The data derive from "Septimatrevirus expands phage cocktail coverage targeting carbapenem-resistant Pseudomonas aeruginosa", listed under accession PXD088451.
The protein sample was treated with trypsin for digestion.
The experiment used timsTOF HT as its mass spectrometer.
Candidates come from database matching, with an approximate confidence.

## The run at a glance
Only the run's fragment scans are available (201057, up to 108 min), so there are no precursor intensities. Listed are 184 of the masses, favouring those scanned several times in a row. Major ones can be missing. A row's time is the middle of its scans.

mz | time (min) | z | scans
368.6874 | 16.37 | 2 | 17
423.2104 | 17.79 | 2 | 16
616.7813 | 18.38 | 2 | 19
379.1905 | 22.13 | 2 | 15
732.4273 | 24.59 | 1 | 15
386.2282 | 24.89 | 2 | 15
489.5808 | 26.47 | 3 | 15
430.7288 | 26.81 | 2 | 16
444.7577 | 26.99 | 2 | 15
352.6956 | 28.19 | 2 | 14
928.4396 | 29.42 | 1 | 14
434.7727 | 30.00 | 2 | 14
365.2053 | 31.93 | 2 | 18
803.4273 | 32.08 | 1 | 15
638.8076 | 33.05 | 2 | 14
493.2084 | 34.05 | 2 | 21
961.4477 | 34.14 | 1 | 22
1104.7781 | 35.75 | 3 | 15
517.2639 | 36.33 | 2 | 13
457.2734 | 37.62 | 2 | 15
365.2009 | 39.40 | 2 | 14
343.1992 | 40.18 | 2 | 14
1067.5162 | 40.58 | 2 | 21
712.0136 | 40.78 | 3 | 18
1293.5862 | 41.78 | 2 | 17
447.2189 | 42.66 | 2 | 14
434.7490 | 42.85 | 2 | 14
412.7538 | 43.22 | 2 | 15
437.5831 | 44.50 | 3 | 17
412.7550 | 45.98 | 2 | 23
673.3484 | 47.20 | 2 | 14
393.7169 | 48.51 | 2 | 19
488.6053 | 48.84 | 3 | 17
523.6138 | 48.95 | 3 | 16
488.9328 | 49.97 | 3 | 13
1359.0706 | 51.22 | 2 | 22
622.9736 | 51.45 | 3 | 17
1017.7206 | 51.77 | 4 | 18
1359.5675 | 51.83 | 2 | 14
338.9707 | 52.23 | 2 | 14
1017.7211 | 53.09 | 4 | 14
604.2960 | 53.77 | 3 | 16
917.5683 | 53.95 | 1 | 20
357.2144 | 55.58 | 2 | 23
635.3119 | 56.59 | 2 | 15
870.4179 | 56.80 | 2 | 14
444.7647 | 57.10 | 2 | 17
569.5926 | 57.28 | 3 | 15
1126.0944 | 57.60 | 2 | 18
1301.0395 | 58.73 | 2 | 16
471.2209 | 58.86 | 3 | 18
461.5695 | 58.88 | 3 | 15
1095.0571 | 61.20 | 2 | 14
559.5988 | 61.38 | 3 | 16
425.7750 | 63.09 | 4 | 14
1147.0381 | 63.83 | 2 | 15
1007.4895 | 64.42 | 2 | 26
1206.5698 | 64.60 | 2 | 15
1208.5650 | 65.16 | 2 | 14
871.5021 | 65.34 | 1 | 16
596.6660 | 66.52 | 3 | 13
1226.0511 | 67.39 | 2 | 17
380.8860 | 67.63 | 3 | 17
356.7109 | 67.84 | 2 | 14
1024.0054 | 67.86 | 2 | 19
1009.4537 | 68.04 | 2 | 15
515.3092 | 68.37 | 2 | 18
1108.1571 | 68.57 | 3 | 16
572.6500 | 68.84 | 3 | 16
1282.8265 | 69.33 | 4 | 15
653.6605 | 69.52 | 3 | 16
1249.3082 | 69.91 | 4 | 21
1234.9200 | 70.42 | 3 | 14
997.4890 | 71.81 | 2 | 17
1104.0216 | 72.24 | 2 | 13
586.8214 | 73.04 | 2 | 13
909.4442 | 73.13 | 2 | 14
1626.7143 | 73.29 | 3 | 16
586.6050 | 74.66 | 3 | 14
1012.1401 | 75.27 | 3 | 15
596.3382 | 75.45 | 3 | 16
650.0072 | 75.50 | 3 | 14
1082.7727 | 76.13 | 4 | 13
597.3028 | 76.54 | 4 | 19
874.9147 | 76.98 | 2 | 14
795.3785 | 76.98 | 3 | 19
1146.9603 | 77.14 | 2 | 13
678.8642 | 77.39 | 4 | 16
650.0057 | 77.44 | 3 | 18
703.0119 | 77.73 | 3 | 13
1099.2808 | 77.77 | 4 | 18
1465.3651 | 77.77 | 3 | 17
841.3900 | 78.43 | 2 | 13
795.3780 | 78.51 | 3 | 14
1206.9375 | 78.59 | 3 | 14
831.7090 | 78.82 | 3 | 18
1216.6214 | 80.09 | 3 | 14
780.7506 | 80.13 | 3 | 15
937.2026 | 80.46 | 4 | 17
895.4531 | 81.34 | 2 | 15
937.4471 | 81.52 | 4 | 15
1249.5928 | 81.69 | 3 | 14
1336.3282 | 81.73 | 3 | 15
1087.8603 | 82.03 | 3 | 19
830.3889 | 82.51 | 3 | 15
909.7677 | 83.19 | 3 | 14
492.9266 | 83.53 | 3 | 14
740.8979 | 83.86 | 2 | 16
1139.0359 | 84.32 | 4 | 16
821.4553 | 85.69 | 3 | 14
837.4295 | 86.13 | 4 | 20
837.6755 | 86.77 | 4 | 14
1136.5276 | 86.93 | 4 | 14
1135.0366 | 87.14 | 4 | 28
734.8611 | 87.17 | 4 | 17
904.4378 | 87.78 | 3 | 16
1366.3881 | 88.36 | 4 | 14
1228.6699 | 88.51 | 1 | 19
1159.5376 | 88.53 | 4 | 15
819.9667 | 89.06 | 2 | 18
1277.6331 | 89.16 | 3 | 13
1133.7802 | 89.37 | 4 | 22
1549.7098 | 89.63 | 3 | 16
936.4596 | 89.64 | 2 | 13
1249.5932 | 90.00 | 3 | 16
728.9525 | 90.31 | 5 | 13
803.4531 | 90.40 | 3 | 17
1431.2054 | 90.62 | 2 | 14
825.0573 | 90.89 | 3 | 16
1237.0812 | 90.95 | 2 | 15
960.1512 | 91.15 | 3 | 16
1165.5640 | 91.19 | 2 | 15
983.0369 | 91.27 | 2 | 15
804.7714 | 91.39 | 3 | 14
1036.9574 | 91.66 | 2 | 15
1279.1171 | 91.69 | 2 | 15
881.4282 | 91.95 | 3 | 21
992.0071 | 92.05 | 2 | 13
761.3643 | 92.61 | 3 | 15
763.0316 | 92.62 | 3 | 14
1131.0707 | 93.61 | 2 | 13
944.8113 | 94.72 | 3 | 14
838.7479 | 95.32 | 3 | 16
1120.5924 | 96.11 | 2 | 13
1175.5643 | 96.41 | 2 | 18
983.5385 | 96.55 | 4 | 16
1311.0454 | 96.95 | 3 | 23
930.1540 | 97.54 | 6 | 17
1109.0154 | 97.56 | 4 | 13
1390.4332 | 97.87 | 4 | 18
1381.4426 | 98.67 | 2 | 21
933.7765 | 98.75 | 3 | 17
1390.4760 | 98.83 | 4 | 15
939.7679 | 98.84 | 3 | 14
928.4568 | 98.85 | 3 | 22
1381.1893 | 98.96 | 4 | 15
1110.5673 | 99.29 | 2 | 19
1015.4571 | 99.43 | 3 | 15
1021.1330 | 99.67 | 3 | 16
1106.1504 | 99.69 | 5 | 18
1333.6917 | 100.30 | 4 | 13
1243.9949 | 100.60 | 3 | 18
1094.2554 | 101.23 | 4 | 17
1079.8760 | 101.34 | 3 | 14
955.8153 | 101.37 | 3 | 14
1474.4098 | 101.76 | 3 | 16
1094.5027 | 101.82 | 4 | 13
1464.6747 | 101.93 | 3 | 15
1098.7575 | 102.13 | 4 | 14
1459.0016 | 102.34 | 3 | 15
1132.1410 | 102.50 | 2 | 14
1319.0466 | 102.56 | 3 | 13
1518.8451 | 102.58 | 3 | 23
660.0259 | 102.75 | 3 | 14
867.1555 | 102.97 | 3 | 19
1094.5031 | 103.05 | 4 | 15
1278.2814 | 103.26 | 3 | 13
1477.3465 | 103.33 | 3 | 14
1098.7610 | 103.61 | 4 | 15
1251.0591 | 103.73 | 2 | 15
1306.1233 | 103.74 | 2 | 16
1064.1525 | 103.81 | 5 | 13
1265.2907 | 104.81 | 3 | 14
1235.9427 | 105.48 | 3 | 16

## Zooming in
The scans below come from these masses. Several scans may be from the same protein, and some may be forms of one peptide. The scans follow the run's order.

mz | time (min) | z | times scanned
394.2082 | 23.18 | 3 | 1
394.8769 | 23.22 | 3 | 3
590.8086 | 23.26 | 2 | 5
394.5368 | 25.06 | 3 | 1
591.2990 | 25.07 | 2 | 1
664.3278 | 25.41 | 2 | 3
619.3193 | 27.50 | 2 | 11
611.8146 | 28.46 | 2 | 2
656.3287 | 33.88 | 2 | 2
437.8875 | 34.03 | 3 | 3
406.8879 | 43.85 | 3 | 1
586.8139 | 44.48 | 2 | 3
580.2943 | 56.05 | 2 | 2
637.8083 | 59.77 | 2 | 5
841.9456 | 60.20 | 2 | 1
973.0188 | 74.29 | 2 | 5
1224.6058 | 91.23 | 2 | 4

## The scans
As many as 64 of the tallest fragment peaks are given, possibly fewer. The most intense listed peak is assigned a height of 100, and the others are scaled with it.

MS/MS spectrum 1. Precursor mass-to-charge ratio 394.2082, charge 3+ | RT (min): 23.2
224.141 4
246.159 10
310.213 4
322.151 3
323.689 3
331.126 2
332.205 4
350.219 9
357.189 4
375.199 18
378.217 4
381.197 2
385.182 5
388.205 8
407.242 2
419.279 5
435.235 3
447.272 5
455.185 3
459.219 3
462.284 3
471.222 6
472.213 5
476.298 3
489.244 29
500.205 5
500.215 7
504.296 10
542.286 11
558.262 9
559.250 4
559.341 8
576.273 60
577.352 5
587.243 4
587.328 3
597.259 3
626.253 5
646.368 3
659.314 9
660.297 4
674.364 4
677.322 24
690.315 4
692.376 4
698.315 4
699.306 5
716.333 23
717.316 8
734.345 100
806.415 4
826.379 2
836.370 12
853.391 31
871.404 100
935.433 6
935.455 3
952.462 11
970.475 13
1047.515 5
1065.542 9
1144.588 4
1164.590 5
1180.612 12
Labelled peaks: 246.159 [y2]; 375.199 [y3]; 489.244 [y4]; 576.273 [y5]; 677.322 [y6]; 734.345 [y7]; 871.404 [y8]; 970.475 [y9]; 542.286 [y10²⁺]; 310.213 [b3]; 447.272 [b4]; 224.141 [b4²⁺]; 504.296 [b5]; 692.376 [b7]; 806.415 [b8]; 935.455 [b9]; 357.189 [y3-H2O]; 472.213 [y4-NH3]; 558.262 [y5-H2O]; 559.250 [y5-NH3]; 659.314 [y6-H2O]; 660.297 [y6-NH3]; 716.333 [y7-H2O]; 717.316 [y7-NH3]; 853.391 [y8-H2O]; 952.462 [y9-H2O]; 1065.542 [y10-H2O]; 587.328 [b6-H2O]; 674.364 [b7-H2O]; 419.279 [a4]; 476.298 [a5]; 388.205 [precursor-H2O³⁺]; 1180.612 [precursor]; 331.126 [internal SNE]; 350.219 [internal LVH]; 407.242 [internal LVHG]
Proposed sequence: PLVHGTSNEAR (almost certain, 99%)
From: Virion protein (A0A6M4B7U4, Pseudomonas phage Epa15)

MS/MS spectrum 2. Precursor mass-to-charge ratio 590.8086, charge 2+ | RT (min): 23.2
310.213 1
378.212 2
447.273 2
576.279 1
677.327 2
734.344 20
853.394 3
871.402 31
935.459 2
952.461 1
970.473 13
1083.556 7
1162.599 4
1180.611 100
The same neutral mass as scan 1, at another charge and at about the same time. Shared peaks include scan 1's b3, b4, b9, y5, y6, y7, y8 and y9.
Labelled peaks: 576.279 [y5]; 677.327 [y6]; 734.344 [y7]; 871.402 [y8]; 970.473 [y9]; 1083.556 [y10]; 310.213 [b3]; 447.273 [b4]; 935.459 [b9]; 853.394 [y8-H2O]; 952.461 [y9-H2O]; 1180.611 [precursor]
Proposed sequence: PLVHGTSNEAR (almost certain, 99%)
From: Virion protein (A0A6M4B7U4, Pseudomonas phage Epa15)

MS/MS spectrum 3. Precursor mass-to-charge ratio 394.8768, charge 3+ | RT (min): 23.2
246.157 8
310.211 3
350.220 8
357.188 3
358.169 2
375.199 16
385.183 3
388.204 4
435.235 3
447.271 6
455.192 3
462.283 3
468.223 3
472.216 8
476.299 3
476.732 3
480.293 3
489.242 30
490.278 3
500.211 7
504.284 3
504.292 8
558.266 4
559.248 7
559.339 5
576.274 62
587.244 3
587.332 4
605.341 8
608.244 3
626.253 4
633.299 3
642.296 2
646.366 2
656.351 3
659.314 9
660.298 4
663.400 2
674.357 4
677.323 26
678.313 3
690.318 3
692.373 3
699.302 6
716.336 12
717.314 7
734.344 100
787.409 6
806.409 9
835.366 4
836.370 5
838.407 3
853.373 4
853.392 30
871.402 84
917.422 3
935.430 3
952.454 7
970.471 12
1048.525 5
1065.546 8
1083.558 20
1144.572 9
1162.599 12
Labelled peaks: 246.157 [y2]; 375.199 [y3]; 489.242 [y4]; 576.274 [y5]; 677.323 [y6]; 734.344 [y7]; 871.402 [y8]; 970.471 [y9]; 1083.558 [y10]; 310.211 [b3]; 447.271 [b4]; 504.292 [b5]; 605.341 [b6]; 692.373 [b7]; 806.409 [b8]; 357.188 [y3-H2O]; 358.169 [y3-NH3]; 472.216 [y4-NH3]; 558.266 [y5-H2O]; 559.248 [y5-NH3]; 659.314 [y6-H2O]; 660.298 [y6-NH3]; 716.336 [y7-H2O]; 717.314 [y7-NH3]; 853.392 [y8-H2O]; 952.454 [y9-H2O]; 476.732 [y9-H2O²⁺]; 1065.546 [y10-H2O]; 587.332 [b6-H2O]; 674.357 [b7-H2O]; 476.299 [a5]; 388.204 [precursor-H2O³⁺]; 350.220 [internal LVH]
Proposed sequence: PLVHGTSNEAR isolated at M+2 (almost certain, 99%)
From: Virion protein (A0A6M4B7U4, Pseudomonas phage Epa15)

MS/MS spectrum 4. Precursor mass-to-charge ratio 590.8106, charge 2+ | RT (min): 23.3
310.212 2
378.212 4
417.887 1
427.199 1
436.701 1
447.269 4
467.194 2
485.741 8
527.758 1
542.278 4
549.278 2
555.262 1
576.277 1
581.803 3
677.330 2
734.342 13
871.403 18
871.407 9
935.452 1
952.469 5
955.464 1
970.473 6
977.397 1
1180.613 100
The same neutral mass as scan 1, in a different charge state and at about the same time. The peaks in common include that scan's b4, b9, y5, y6, y7, y8, y9 and y10²⁺.
Labelled peaks: 576.277 [y5]; 677.330 [y6]; 734.342 [y7]; 871.403 [y8]; 970.473 [y9]; 485.741 [y9²⁺]; 542.278 [y10²⁺]; 310.212 [b3]; 447.269 [b4]; 935.452 [b9]; 427.199 [y8-H2O²⁺]; 952.469 [y9-H2O]; 581.803 [precursor-H2O²⁺]; 1180.613 [precursor]
Proposed sequence: PLVHGTSNEAR (almost certain, 99%)
From: Virion protein (A0A6M4B7U4, Pseudomonas phage Epa15)

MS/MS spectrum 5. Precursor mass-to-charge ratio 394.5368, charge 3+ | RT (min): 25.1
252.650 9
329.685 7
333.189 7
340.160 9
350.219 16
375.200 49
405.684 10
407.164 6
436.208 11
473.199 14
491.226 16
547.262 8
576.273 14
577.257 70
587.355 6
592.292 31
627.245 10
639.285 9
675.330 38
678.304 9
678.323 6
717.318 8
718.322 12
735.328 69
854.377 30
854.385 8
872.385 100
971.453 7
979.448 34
Compared with scan 4, this peptide measures about 0.98 Da heavier. Shifted by that mass: scan 4's y5 to 577.257, y6 to 678.304, y7 to 735.328, y8 to 872.385, y9 to 971.453.
Labelled peaks: 375.200 [y3]; 577.257 [y5]; 678.304 [y6]; 735.328 [y7]; 872.385 [y8]; 971.453 [y9]; 252.650 [b5²⁺]; 473.199 [y4-NH3]; 717.318 [y7-H2O]; 854.377 [y8-H2O]; 350.219 [internal LVH]
Proposed sequence: PLVHGTSN(deam)EAR (almost certain, 98%)
From: Virion protein (A0A6M4B7U4, Pseudomonas phage Epa15)

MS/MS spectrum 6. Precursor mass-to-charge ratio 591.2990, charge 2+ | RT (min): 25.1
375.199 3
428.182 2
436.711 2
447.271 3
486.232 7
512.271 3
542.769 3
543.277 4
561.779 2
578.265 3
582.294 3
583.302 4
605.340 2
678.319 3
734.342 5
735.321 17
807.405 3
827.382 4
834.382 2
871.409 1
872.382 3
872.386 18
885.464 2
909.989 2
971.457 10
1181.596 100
The same neutral mass as scan 5, in a different charge state and at about the same time. Recurring here: that scan's y3, y6, y7, y8 and y9.
Labelled peaks: 375.199 [y3]; 678.319 [y6]; 735.321 [y7]; 872.386 [y8]; 971.457 [y9]; 486.232 [y9²⁺]; 542.769 [y10²⁺]; 447.271 [b4]; 605.340 [b6]; 807.405 [b8]; 428.182 [y8-NH3²⁺]; 582.294 [precursor-H2O²⁺]; 1181.596 [precursor]
Proposed sequence: PLVHGTSN(deam)EAR (almost certain, 98%)
From: Virion protein (A0A6M4B7U4, Pseudomonas phage Epa15)

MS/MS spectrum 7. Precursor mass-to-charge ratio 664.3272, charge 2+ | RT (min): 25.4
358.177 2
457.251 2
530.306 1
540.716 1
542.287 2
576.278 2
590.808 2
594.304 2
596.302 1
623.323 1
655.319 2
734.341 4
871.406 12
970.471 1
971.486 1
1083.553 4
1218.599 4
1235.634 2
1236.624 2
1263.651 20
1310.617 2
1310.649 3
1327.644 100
Against scan 4, the neutral mass is about 147.03 Da heavier. The peaks in common include scan 4's y5, y7, y8, y9 and y10²⁺. Shifted by that mass: scan 4's b3 to 457.251 (b4 here), b4 to 594.304 (b5 here).
Labelled peaks: 576.278 [y5]; 734.341 [y7]; 871.406 [y8]; 970.471 [y9]; 1083.553 [y10]; 542.287 [y10²⁺]; 590.808 [y11²⁺]; 358.177 [b3]; 457.251 [b4]; 594.304 [b5]; 530.306 [b5-CH4SO]; 655.319 [precursor-H2O²⁺]; 1327.644 [precursor]
Proposed sequence: M(ox)PLVHGTSNEAR (almost certain, 99%)
From: Virion protein (A0A6M4B7U4, Pseudomonas phage Epa15)

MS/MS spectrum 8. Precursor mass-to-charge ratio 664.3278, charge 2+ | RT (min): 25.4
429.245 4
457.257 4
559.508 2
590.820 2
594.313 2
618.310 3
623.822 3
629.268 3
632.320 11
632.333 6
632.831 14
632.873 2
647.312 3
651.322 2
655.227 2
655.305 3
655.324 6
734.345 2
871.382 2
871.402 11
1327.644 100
Same precursor as scan 7 and at about the same time. The peaks in common include that scan's b4, b5, y7 and y8.
Labelled peaks: 734.345 [y7]; 871.402 [y8]; 457.257 [b4]; 594.313 [b5]; 651.322 [b6]; 655.324 [precursor-H2O²⁺]; 1327.644 [precursor]
Proposed sequence: M(ox)PLVHGTSNEAR (highly likely, 90%)
From: Virion protein (A0A6M4B7U4, Pseudomonas phage Epa15)

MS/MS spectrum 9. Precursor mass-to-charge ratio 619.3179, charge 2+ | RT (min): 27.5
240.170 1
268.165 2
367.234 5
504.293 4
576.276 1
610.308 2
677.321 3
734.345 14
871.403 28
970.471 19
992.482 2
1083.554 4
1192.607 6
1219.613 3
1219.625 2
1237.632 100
Relative to scan 4, the neutral mass is about 57.01 Da heavier. The peaks in common include scan 4's y5, y6, y7, y8 and y9. Shifted by that mass: scan 4's b3 to 367.234, b4 to 504.293, b9 to 992.482.
Labelled peaks: 576.276 [y5]; 677.321 [y6]; 734.345 [y7]; 871.403 [y8]; 970.471 [y9]; 1083.554 [y10]; 268.165 [b2]; 367.234 [b3]; 504.293 [b4]; 992.482 [b9]; 240.170 [a2]; 610.308 [precursor-H2O²⁺]; 1237.632 [precursor]
Proposed sequence: (cam)-PLVHGTSNEAR (highly likely, 85%)
From: Virion protein (A0A6M4B7U4, Pseudomonas phage Epa15)

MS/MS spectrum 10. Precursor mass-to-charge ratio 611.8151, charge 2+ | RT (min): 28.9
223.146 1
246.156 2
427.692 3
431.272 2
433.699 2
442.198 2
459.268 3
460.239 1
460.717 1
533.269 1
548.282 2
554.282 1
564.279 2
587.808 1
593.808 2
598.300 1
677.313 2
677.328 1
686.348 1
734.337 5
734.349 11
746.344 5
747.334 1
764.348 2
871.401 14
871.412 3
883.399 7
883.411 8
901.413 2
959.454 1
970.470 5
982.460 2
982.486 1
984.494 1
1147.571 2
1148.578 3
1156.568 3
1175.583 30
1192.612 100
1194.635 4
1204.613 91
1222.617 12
Compared with scan 9, this peptide measures about 15.01 Da lighter. Shared peaks include that scan's y7, y8 and y9.
Labelled peaks: 246.156 [y2]; 734.337 [y7]; 871.401 [y8]; 970.470 [y9]; 427.692 [y8-NH3²⁺]; 959.454 [b9-H2O]; 1222.617 [precursor]
Proposed sequence: (ac)-PLVHGTSNEAR (highly likely, 90%)
From: Virion protein (A0A6M4B7U4, Pseudomonas phage Epa15)

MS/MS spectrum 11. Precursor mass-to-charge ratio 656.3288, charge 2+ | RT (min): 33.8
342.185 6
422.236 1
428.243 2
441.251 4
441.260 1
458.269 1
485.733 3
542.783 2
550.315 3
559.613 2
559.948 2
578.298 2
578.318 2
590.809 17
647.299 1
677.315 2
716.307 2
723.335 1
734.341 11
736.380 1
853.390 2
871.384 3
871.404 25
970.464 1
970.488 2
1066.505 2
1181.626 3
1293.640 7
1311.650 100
Against scan 7, the neutral mass is about 16.00 Da lighter. Recurring here: that scan's y7, y8, y9 and y11²⁺. Moved by the same mass: scan 7's b3 to 342.185, b4 to 441.251, b5 to 578.318.
Labelled peaks: 677.315 [y6]; 734.341 [y7]; 871.404 [y8]; 970.464 [y9]; 485.733 [y9²⁺]; 590.809 [y11²⁺]; 342.185 [b3]; 441.251 [b4]; 578.318 [b5]; 736.380 [b7]; 1066.505 [b10]; 853.390 [y8-H2O]; 550.315 [a5]; 1311.650 [precursor]
Proposed sequence: MPLVHGTSNEAR (almost certain, 99%)
From: Virion protein (A0A6M4B7U4, Pseudomonas phage Epa15)

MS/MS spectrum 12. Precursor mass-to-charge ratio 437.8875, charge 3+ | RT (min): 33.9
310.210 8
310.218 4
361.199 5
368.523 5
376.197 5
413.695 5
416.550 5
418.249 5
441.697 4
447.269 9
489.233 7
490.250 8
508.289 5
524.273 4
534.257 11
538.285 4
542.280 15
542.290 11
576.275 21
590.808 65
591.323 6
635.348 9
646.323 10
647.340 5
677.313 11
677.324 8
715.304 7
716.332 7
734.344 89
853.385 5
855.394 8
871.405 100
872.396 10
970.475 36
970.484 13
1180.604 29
The same neutral mass as scan 11, at another charge and at about the same time. Recurring here: that scan's y6, y7, y8, y9 and y11²⁺.
Labelled peaks: 576.275 [y5]; 677.324 [y6]; 734.344 [y7]; 871.405 [y8]; 970.475 [y9]; 542.280 [y10²⁺]; 1180.604 [y11]; 590.808 [y11²⁺]; 716.332 [y7-H2O]; 853.385 [y8-H2O]; 447.269 [internal PLVH]
Proposed sequence: MPLVHGTSNEAR (almost certain, 99%)
From: Virion protein (A0A6M4B7U4, Pseudomonas phage Epa15)

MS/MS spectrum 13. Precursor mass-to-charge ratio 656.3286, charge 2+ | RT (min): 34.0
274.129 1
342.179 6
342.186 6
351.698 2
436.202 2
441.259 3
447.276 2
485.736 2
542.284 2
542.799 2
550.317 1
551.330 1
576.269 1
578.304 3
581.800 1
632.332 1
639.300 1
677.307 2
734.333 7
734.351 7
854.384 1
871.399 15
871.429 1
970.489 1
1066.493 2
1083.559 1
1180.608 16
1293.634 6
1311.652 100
The same precursor as scan 11 and at about the same time. The peaks in common include that scan's b3, b4, b5, b10, y7, y8 and y9²⁺.
Labelled peaks: 576.269 [y5]; 734.351 [y7]; 871.399 [y8]; 436.202 [y8²⁺]; 970.489 [y9]; 485.736 [y9²⁺]; 1083.559 [y10]; 542.284 [y10²⁺]; 1180.608 [y11]; 342.186 [b3]; 441.259 [b4]; 578.304 [b5]; 1066.493 [b10]; 854.384 [y8-NH3]; 581.800 [y11-H2O²⁺]; 550.317 [a5]; 1311.652 [precursor]
Proposed sequence: MPLVHGTSNEAR (almost certain, 99%)
From: Virion protein (A0A6M4B7U4, Pseudomonas phage Epa15)

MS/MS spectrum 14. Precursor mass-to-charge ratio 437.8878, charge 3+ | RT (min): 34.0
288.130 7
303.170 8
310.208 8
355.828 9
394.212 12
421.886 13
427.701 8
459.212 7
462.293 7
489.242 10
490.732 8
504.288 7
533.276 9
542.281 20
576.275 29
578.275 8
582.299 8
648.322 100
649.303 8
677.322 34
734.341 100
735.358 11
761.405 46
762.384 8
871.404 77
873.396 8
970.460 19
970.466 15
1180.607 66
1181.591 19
Same precursor as scan 12 and at about the same time. The peaks in common include that scan's y5, y6, y7, y8, y9, y10²⁺ and y11.
Labelled peaks: 489.242 [y4]; 576.275 [y5]; 677.322 [y6]; 734.341 [y7]; 871.404 [y8]; 970.466 [y9]; 542.281 [y10²⁺]; 1180.607 [y11]; 533.276 [y10-H2O²⁺]; 582.299 [y11-NH3²⁺]
Proposed sequence: MPLVHGTSNEAR (almost certain, 99%)
From: Virion protein (A0A6M4B7U4, Pseudomonas phage Epa15)

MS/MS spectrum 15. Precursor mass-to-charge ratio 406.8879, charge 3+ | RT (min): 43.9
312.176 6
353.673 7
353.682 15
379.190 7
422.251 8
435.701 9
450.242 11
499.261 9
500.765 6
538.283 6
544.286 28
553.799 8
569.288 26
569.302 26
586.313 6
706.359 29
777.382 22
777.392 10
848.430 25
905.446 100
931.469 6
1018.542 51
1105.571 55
Labelled peaks: 312.176 [y2]; 569.288 [y4]; 706.359 [y5]; 353.682 [y5²⁺]; 777.392 [y6]; 848.430 [y7]; 905.446 [y8]; 1018.542 [y9]; 1105.571 [y10]; 544.286 [y10-H2O²⁺]
Proposed sequence: LSLGAAHAWHR (almost certain, 99%)

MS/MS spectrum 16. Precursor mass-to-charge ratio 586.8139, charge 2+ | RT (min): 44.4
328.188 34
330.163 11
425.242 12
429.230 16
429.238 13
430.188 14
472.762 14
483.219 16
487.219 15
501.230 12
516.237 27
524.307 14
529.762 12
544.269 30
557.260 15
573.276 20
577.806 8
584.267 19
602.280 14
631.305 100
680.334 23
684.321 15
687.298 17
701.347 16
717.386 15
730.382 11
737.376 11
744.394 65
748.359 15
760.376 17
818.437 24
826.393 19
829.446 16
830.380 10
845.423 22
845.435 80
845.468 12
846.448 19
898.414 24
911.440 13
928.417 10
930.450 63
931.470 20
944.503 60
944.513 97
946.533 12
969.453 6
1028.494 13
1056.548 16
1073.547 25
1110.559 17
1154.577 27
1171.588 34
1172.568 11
Labelled peaks: 544.269 [y5]; 631.305 [y6]; 744.394 [y7]; 845.435 [y8]; 944.503 [y9]; 472.762 [y9²⁺]; 1073.547 [y10]; 328.188 [b3]; 429.238 [b4]; 524.307 [b5-H2O]; 911.440 [b9-H2O]; 577.806 [precursor-H2O²⁺]
Proposed sequence: VEVTISNDAKP (almost certain, 99%)

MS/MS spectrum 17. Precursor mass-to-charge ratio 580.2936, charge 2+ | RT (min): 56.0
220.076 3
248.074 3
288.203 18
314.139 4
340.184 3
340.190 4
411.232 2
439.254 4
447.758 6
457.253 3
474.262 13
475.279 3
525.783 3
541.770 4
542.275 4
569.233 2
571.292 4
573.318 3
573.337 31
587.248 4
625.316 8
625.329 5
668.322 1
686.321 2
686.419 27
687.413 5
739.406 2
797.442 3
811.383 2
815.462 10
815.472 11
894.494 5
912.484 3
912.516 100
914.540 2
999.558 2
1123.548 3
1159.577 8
Labelled peaks: 288.203 [y2]; 474.262 [y4]; 573.337 [y5]; 686.419 [y6]; 815.462 [y7]; 912.516 [y8]; 999.558 [y9]; 248.074 [b2]; 587.248 [b5]; 686.321 [b6]; 797.442 [y7-H2O]; 894.494 [y8-H2O]; 447.758 [y8-H2O²⁺]; 569.233 [b5-H2O]; 220.076 [a2]; 571.292 [precursor-H2O²⁺]; 1159.577 [precursor]; 340.190 [internal PEL]; 439.254 [internal PELV]; 625.316 [internal PELVAD]
Proposed sequence: C(cam)SPELVADLR (almost certain, 99%)
From: a variant or close relative of Virion protein (A0A6M4B7U4, Pseudomonas phage Epa15)

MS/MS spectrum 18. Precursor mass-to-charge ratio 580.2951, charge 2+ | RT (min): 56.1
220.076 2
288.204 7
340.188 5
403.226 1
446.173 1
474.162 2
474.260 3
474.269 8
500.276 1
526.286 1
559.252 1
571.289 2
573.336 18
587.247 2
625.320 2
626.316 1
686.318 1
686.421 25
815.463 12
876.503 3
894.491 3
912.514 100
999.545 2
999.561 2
Same precursor as scan 17 and at about the same time. The peaks in common include scan 17's b6, y2, y4, y5, y6, y7, y8 and y9.
Labelled peaks: 288.204 [y2]; 403.226 [y3]; 474.269 [y4]; 573.336 [y5]; 686.421 [y6]; 815.463 [y7]; 912.514 [y8]; 999.545 [y9]; 500.276 [y9²⁺]; 474.162 [b4]; 587.247 [b5]; 686.318 [b6]; 894.491 [y8-H2O]; 220.076 [a2]; 446.173 [a4]; 559.252 [a5]; 571.289 [precursor-H2O²⁺]; 340.188 [internal PEL]; 625.320 [internal PELVAD]
Proposed sequence: C(cam)SPELVADLR (almost certain, 99%)
From: a variant or close relative of Virion protein (A0A6M4B7U4, Pseudomonas phage Epa15)

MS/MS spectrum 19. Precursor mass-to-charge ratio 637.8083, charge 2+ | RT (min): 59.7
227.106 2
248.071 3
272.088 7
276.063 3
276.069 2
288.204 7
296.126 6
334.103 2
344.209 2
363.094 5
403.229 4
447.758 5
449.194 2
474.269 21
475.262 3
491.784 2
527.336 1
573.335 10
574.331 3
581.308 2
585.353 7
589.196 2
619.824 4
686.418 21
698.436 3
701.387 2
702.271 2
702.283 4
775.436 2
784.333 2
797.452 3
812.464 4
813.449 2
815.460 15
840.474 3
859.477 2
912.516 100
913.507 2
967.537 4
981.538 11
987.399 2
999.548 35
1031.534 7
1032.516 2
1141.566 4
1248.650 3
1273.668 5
Compared with scan 18, this peptide measures about 115.03 Da heavier. Recurring here: scan 18's y2, y3, y4, y5, y6, y7, y8 and y9. Moved by the same mass: scan 18's b4 to 589.196 (b5 here), b5 to 702.271 (b6 here).
Labelled peaks: 288.204 [y2]; 403.229 [y3]; 474.269 [y4]; 573.335 [y5]; 686.418 [y6]; 815.460 [y7]; 912.516 [y8]; 999.548 [y9]; 276.063 [b2]; 363.094 [b3]; 589.196 [b5]; 702.271 [b6]; 987.399 [b9]; 797.452 [y7-H2O]; 447.758 [y8-H2O²⁺]; 981.538 [y9-H2O]; 1141.566 [y10-H2O]; 248.071 [a2]
Proposed sequence: DC(cam)SPELVADLR (almost certain, 99%)
From: a variant or close relative of Virion protein (A0A6M4B7U4, Pseudomonas phage Epa15)

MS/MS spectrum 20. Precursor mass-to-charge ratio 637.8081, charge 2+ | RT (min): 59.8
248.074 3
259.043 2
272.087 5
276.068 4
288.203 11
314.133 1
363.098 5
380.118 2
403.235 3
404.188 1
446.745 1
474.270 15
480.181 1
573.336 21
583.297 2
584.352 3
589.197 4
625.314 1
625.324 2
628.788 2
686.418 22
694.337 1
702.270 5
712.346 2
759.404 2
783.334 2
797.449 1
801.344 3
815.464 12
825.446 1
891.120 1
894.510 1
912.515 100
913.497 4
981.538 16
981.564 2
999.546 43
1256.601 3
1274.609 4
The same precursor as scan 19 and at about the same time. Recurring here: that scan's y2, y3, y4, y5, y6, y7, y8 and y9.
Labelled peaks: 288.203 [y2]; 403.235 [y3]; 474.270 [y4]; 573.336 [y5]; 686.418 [y6]; 815.464 [y7]; 912.515 [y8]; 999.546 [y9]; 276.068 [b2]; 363.098 [b3]; 589.197 [b5]; 702.270 [b6]; 801.344 [b7]; 797.449 [y7-H2O]; 894.510 [y8-H2O]; 981.538 [y9-H2O]; 783.334 [b7-H2O]; 248.074 [a2]; 1274.609 [precursor]; 314.133 [internal SPE]; 625.324 [internal PELVAD]
Proposed sequence: DC(cam)SPELVADLR (almost certain, 99%)
From: a variant or close relative of Virion protein (A0A6M4B7U4, Pseudomonas phage Epa15)

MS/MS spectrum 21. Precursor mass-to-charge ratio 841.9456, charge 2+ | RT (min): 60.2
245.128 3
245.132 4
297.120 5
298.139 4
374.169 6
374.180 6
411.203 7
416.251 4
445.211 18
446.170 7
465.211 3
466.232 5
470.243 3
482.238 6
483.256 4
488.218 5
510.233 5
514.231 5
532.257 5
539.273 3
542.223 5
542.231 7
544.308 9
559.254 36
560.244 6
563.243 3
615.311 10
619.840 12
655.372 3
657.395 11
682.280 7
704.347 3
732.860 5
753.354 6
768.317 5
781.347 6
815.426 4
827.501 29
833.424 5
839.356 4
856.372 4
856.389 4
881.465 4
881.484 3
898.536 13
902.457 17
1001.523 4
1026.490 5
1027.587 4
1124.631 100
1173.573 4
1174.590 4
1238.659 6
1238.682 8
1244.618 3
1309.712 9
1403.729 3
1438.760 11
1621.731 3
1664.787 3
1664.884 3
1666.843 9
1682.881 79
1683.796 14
Labelled peaks: 416.251 [y4]; 544.308 [y5]; 657.395 [y6]; 827.501 [y8]; 898.536 [y9]; 1027.587 [y10]; 1124.631 [y11]; 1238.682 [y12]; 619.840 [y12²⁺]; 1309.712 [y13]; 655.372 [y13²⁺]; 1438.760 [y14]; 245.132 [b2]; 374.180 [b3]; 445.211 [b4]; 559.254 [b5]; 856.389 [b8]; 1026.490 [b10]; 542.231 [b5-NH3]; 768.317 [b7-NH3]; 839.356 [b8-NH3]; 833.424 [precursor-NH3²⁺]; 1682.881 [precursor]; 298.139 [internal PEA]; 446.170 [internal MEAN]
Proposed sequence: LMEANPEAGIIQTAPK (almost certain, 99%)

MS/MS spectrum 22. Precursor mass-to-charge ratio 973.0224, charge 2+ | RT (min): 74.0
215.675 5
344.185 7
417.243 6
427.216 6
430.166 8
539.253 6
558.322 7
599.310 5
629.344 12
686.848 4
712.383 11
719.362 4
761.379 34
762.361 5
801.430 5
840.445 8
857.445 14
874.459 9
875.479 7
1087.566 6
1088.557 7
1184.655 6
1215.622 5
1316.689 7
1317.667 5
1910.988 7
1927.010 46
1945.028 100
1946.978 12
Labelled peaks: 417.243 [y3]; 761.379 [y6]; 874.459 [y7]; 1087.566 [y9]; 1215.622 [y10]; 1316.689 [y11]; 801.430 [y14²⁺]; 344.185 [b3]; 558.322 [b5]; 629.344 [b6]; 1184.655 [b11]; 857.445 [y7-NH3]; 599.310 [y10-H2O²⁺]; 712.383 [b7-H2O]; 840.445 [b8-H2O]; 1945.028 [precursor]
Proposed sequence: ITELTATQNVITNELER (almost certain, 99%)

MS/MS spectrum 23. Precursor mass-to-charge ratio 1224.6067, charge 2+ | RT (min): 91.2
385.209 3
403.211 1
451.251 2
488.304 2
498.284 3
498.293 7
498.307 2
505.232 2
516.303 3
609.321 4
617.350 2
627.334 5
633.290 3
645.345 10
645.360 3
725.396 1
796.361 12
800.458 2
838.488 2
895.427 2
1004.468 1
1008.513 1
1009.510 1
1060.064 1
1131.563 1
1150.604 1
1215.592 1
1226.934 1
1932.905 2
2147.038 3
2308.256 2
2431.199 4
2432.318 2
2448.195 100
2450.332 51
Labelled peaks: 505.232 [y4]; 633.290 [y5]; 796.361 [y6]; 895.427 [y7]; 1008.513 [y8]; 1932.905 [y16]; 2147.038 [y18]; 403.211 [b4]; 516.303 [b5]; 645.345 [b6]; 385.209 [b4-H2O]; 498.293 [b5-H2O]; 627.334 [b6-H2O]; 488.304 [a5]; 617.350 [a6]; 1215.592 [precursor-H2O²⁺]; 2448.195 [precursor]; 1009.510 [y8 13C]
Proposed sequence: TSITIEPSGLYDYLVYQTDNR (highly likely, 90%)

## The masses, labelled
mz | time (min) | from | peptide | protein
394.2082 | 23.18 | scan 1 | PLVHGTSNEAR | Virion protein (A0A6M4B7U4)
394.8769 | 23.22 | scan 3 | PLVHGTSNEAR isolated at M+2 | Virion protein (A0A6M4B7U4)
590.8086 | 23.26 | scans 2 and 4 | PLVHGTSNEAR | Virion protein (A0A6M4B7U4)
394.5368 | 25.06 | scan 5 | PLVHGTSN(deam)EAR | Virion protein (A0A6M4B7U4)
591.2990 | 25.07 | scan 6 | PLVHGTSN(deam)EAR | Virion protein (A0A6M4B7U4)
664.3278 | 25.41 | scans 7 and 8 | M(ox)PLVHGTSNEAR | Virion protein (A0A6M4B7U4)
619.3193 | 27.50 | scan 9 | (cam)-PLVHGTSNEAR | Virion protein (A0A6M4B7U4)
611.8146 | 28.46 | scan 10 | (ac)-PLVHGTSNEAR | Virion protein (A0A6M4B7U4)
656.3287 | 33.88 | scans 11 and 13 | MPLVHGTSNEAR | Virion protein (A0A6M4B7U4)
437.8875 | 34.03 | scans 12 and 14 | MPLVHGTSNEAR | Virion protein (A0A6M4B7U4)
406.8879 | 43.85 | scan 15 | LSLGAAHAWHR | -
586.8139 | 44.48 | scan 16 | VEVTISNDAKP | -
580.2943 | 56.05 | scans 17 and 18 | C(cam)SPELVADLR | a variant or close relative of Virion protein (A0A6M4B7U4)
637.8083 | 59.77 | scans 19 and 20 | DC(cam)SPELVADLR | a variant or close relative of Virion protein (A0A6M4B7U4)
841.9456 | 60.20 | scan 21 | LMEANPEAGIIQTAPK | -
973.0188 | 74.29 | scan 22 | ITELTATQNVITNELER | -
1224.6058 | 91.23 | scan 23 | TSITIEPSGLYDYLVYQTDNR | -

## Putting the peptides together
- Scans 1, 2, 3, 4, 5, 6, 7, 8, 9, 10, 11, 12, 13, 14, 17, 18, 19 and 20: 4 peptides of Virion protein (A0A6M4B7U4, Pseudomonas phage Epa15) or of its close relatives.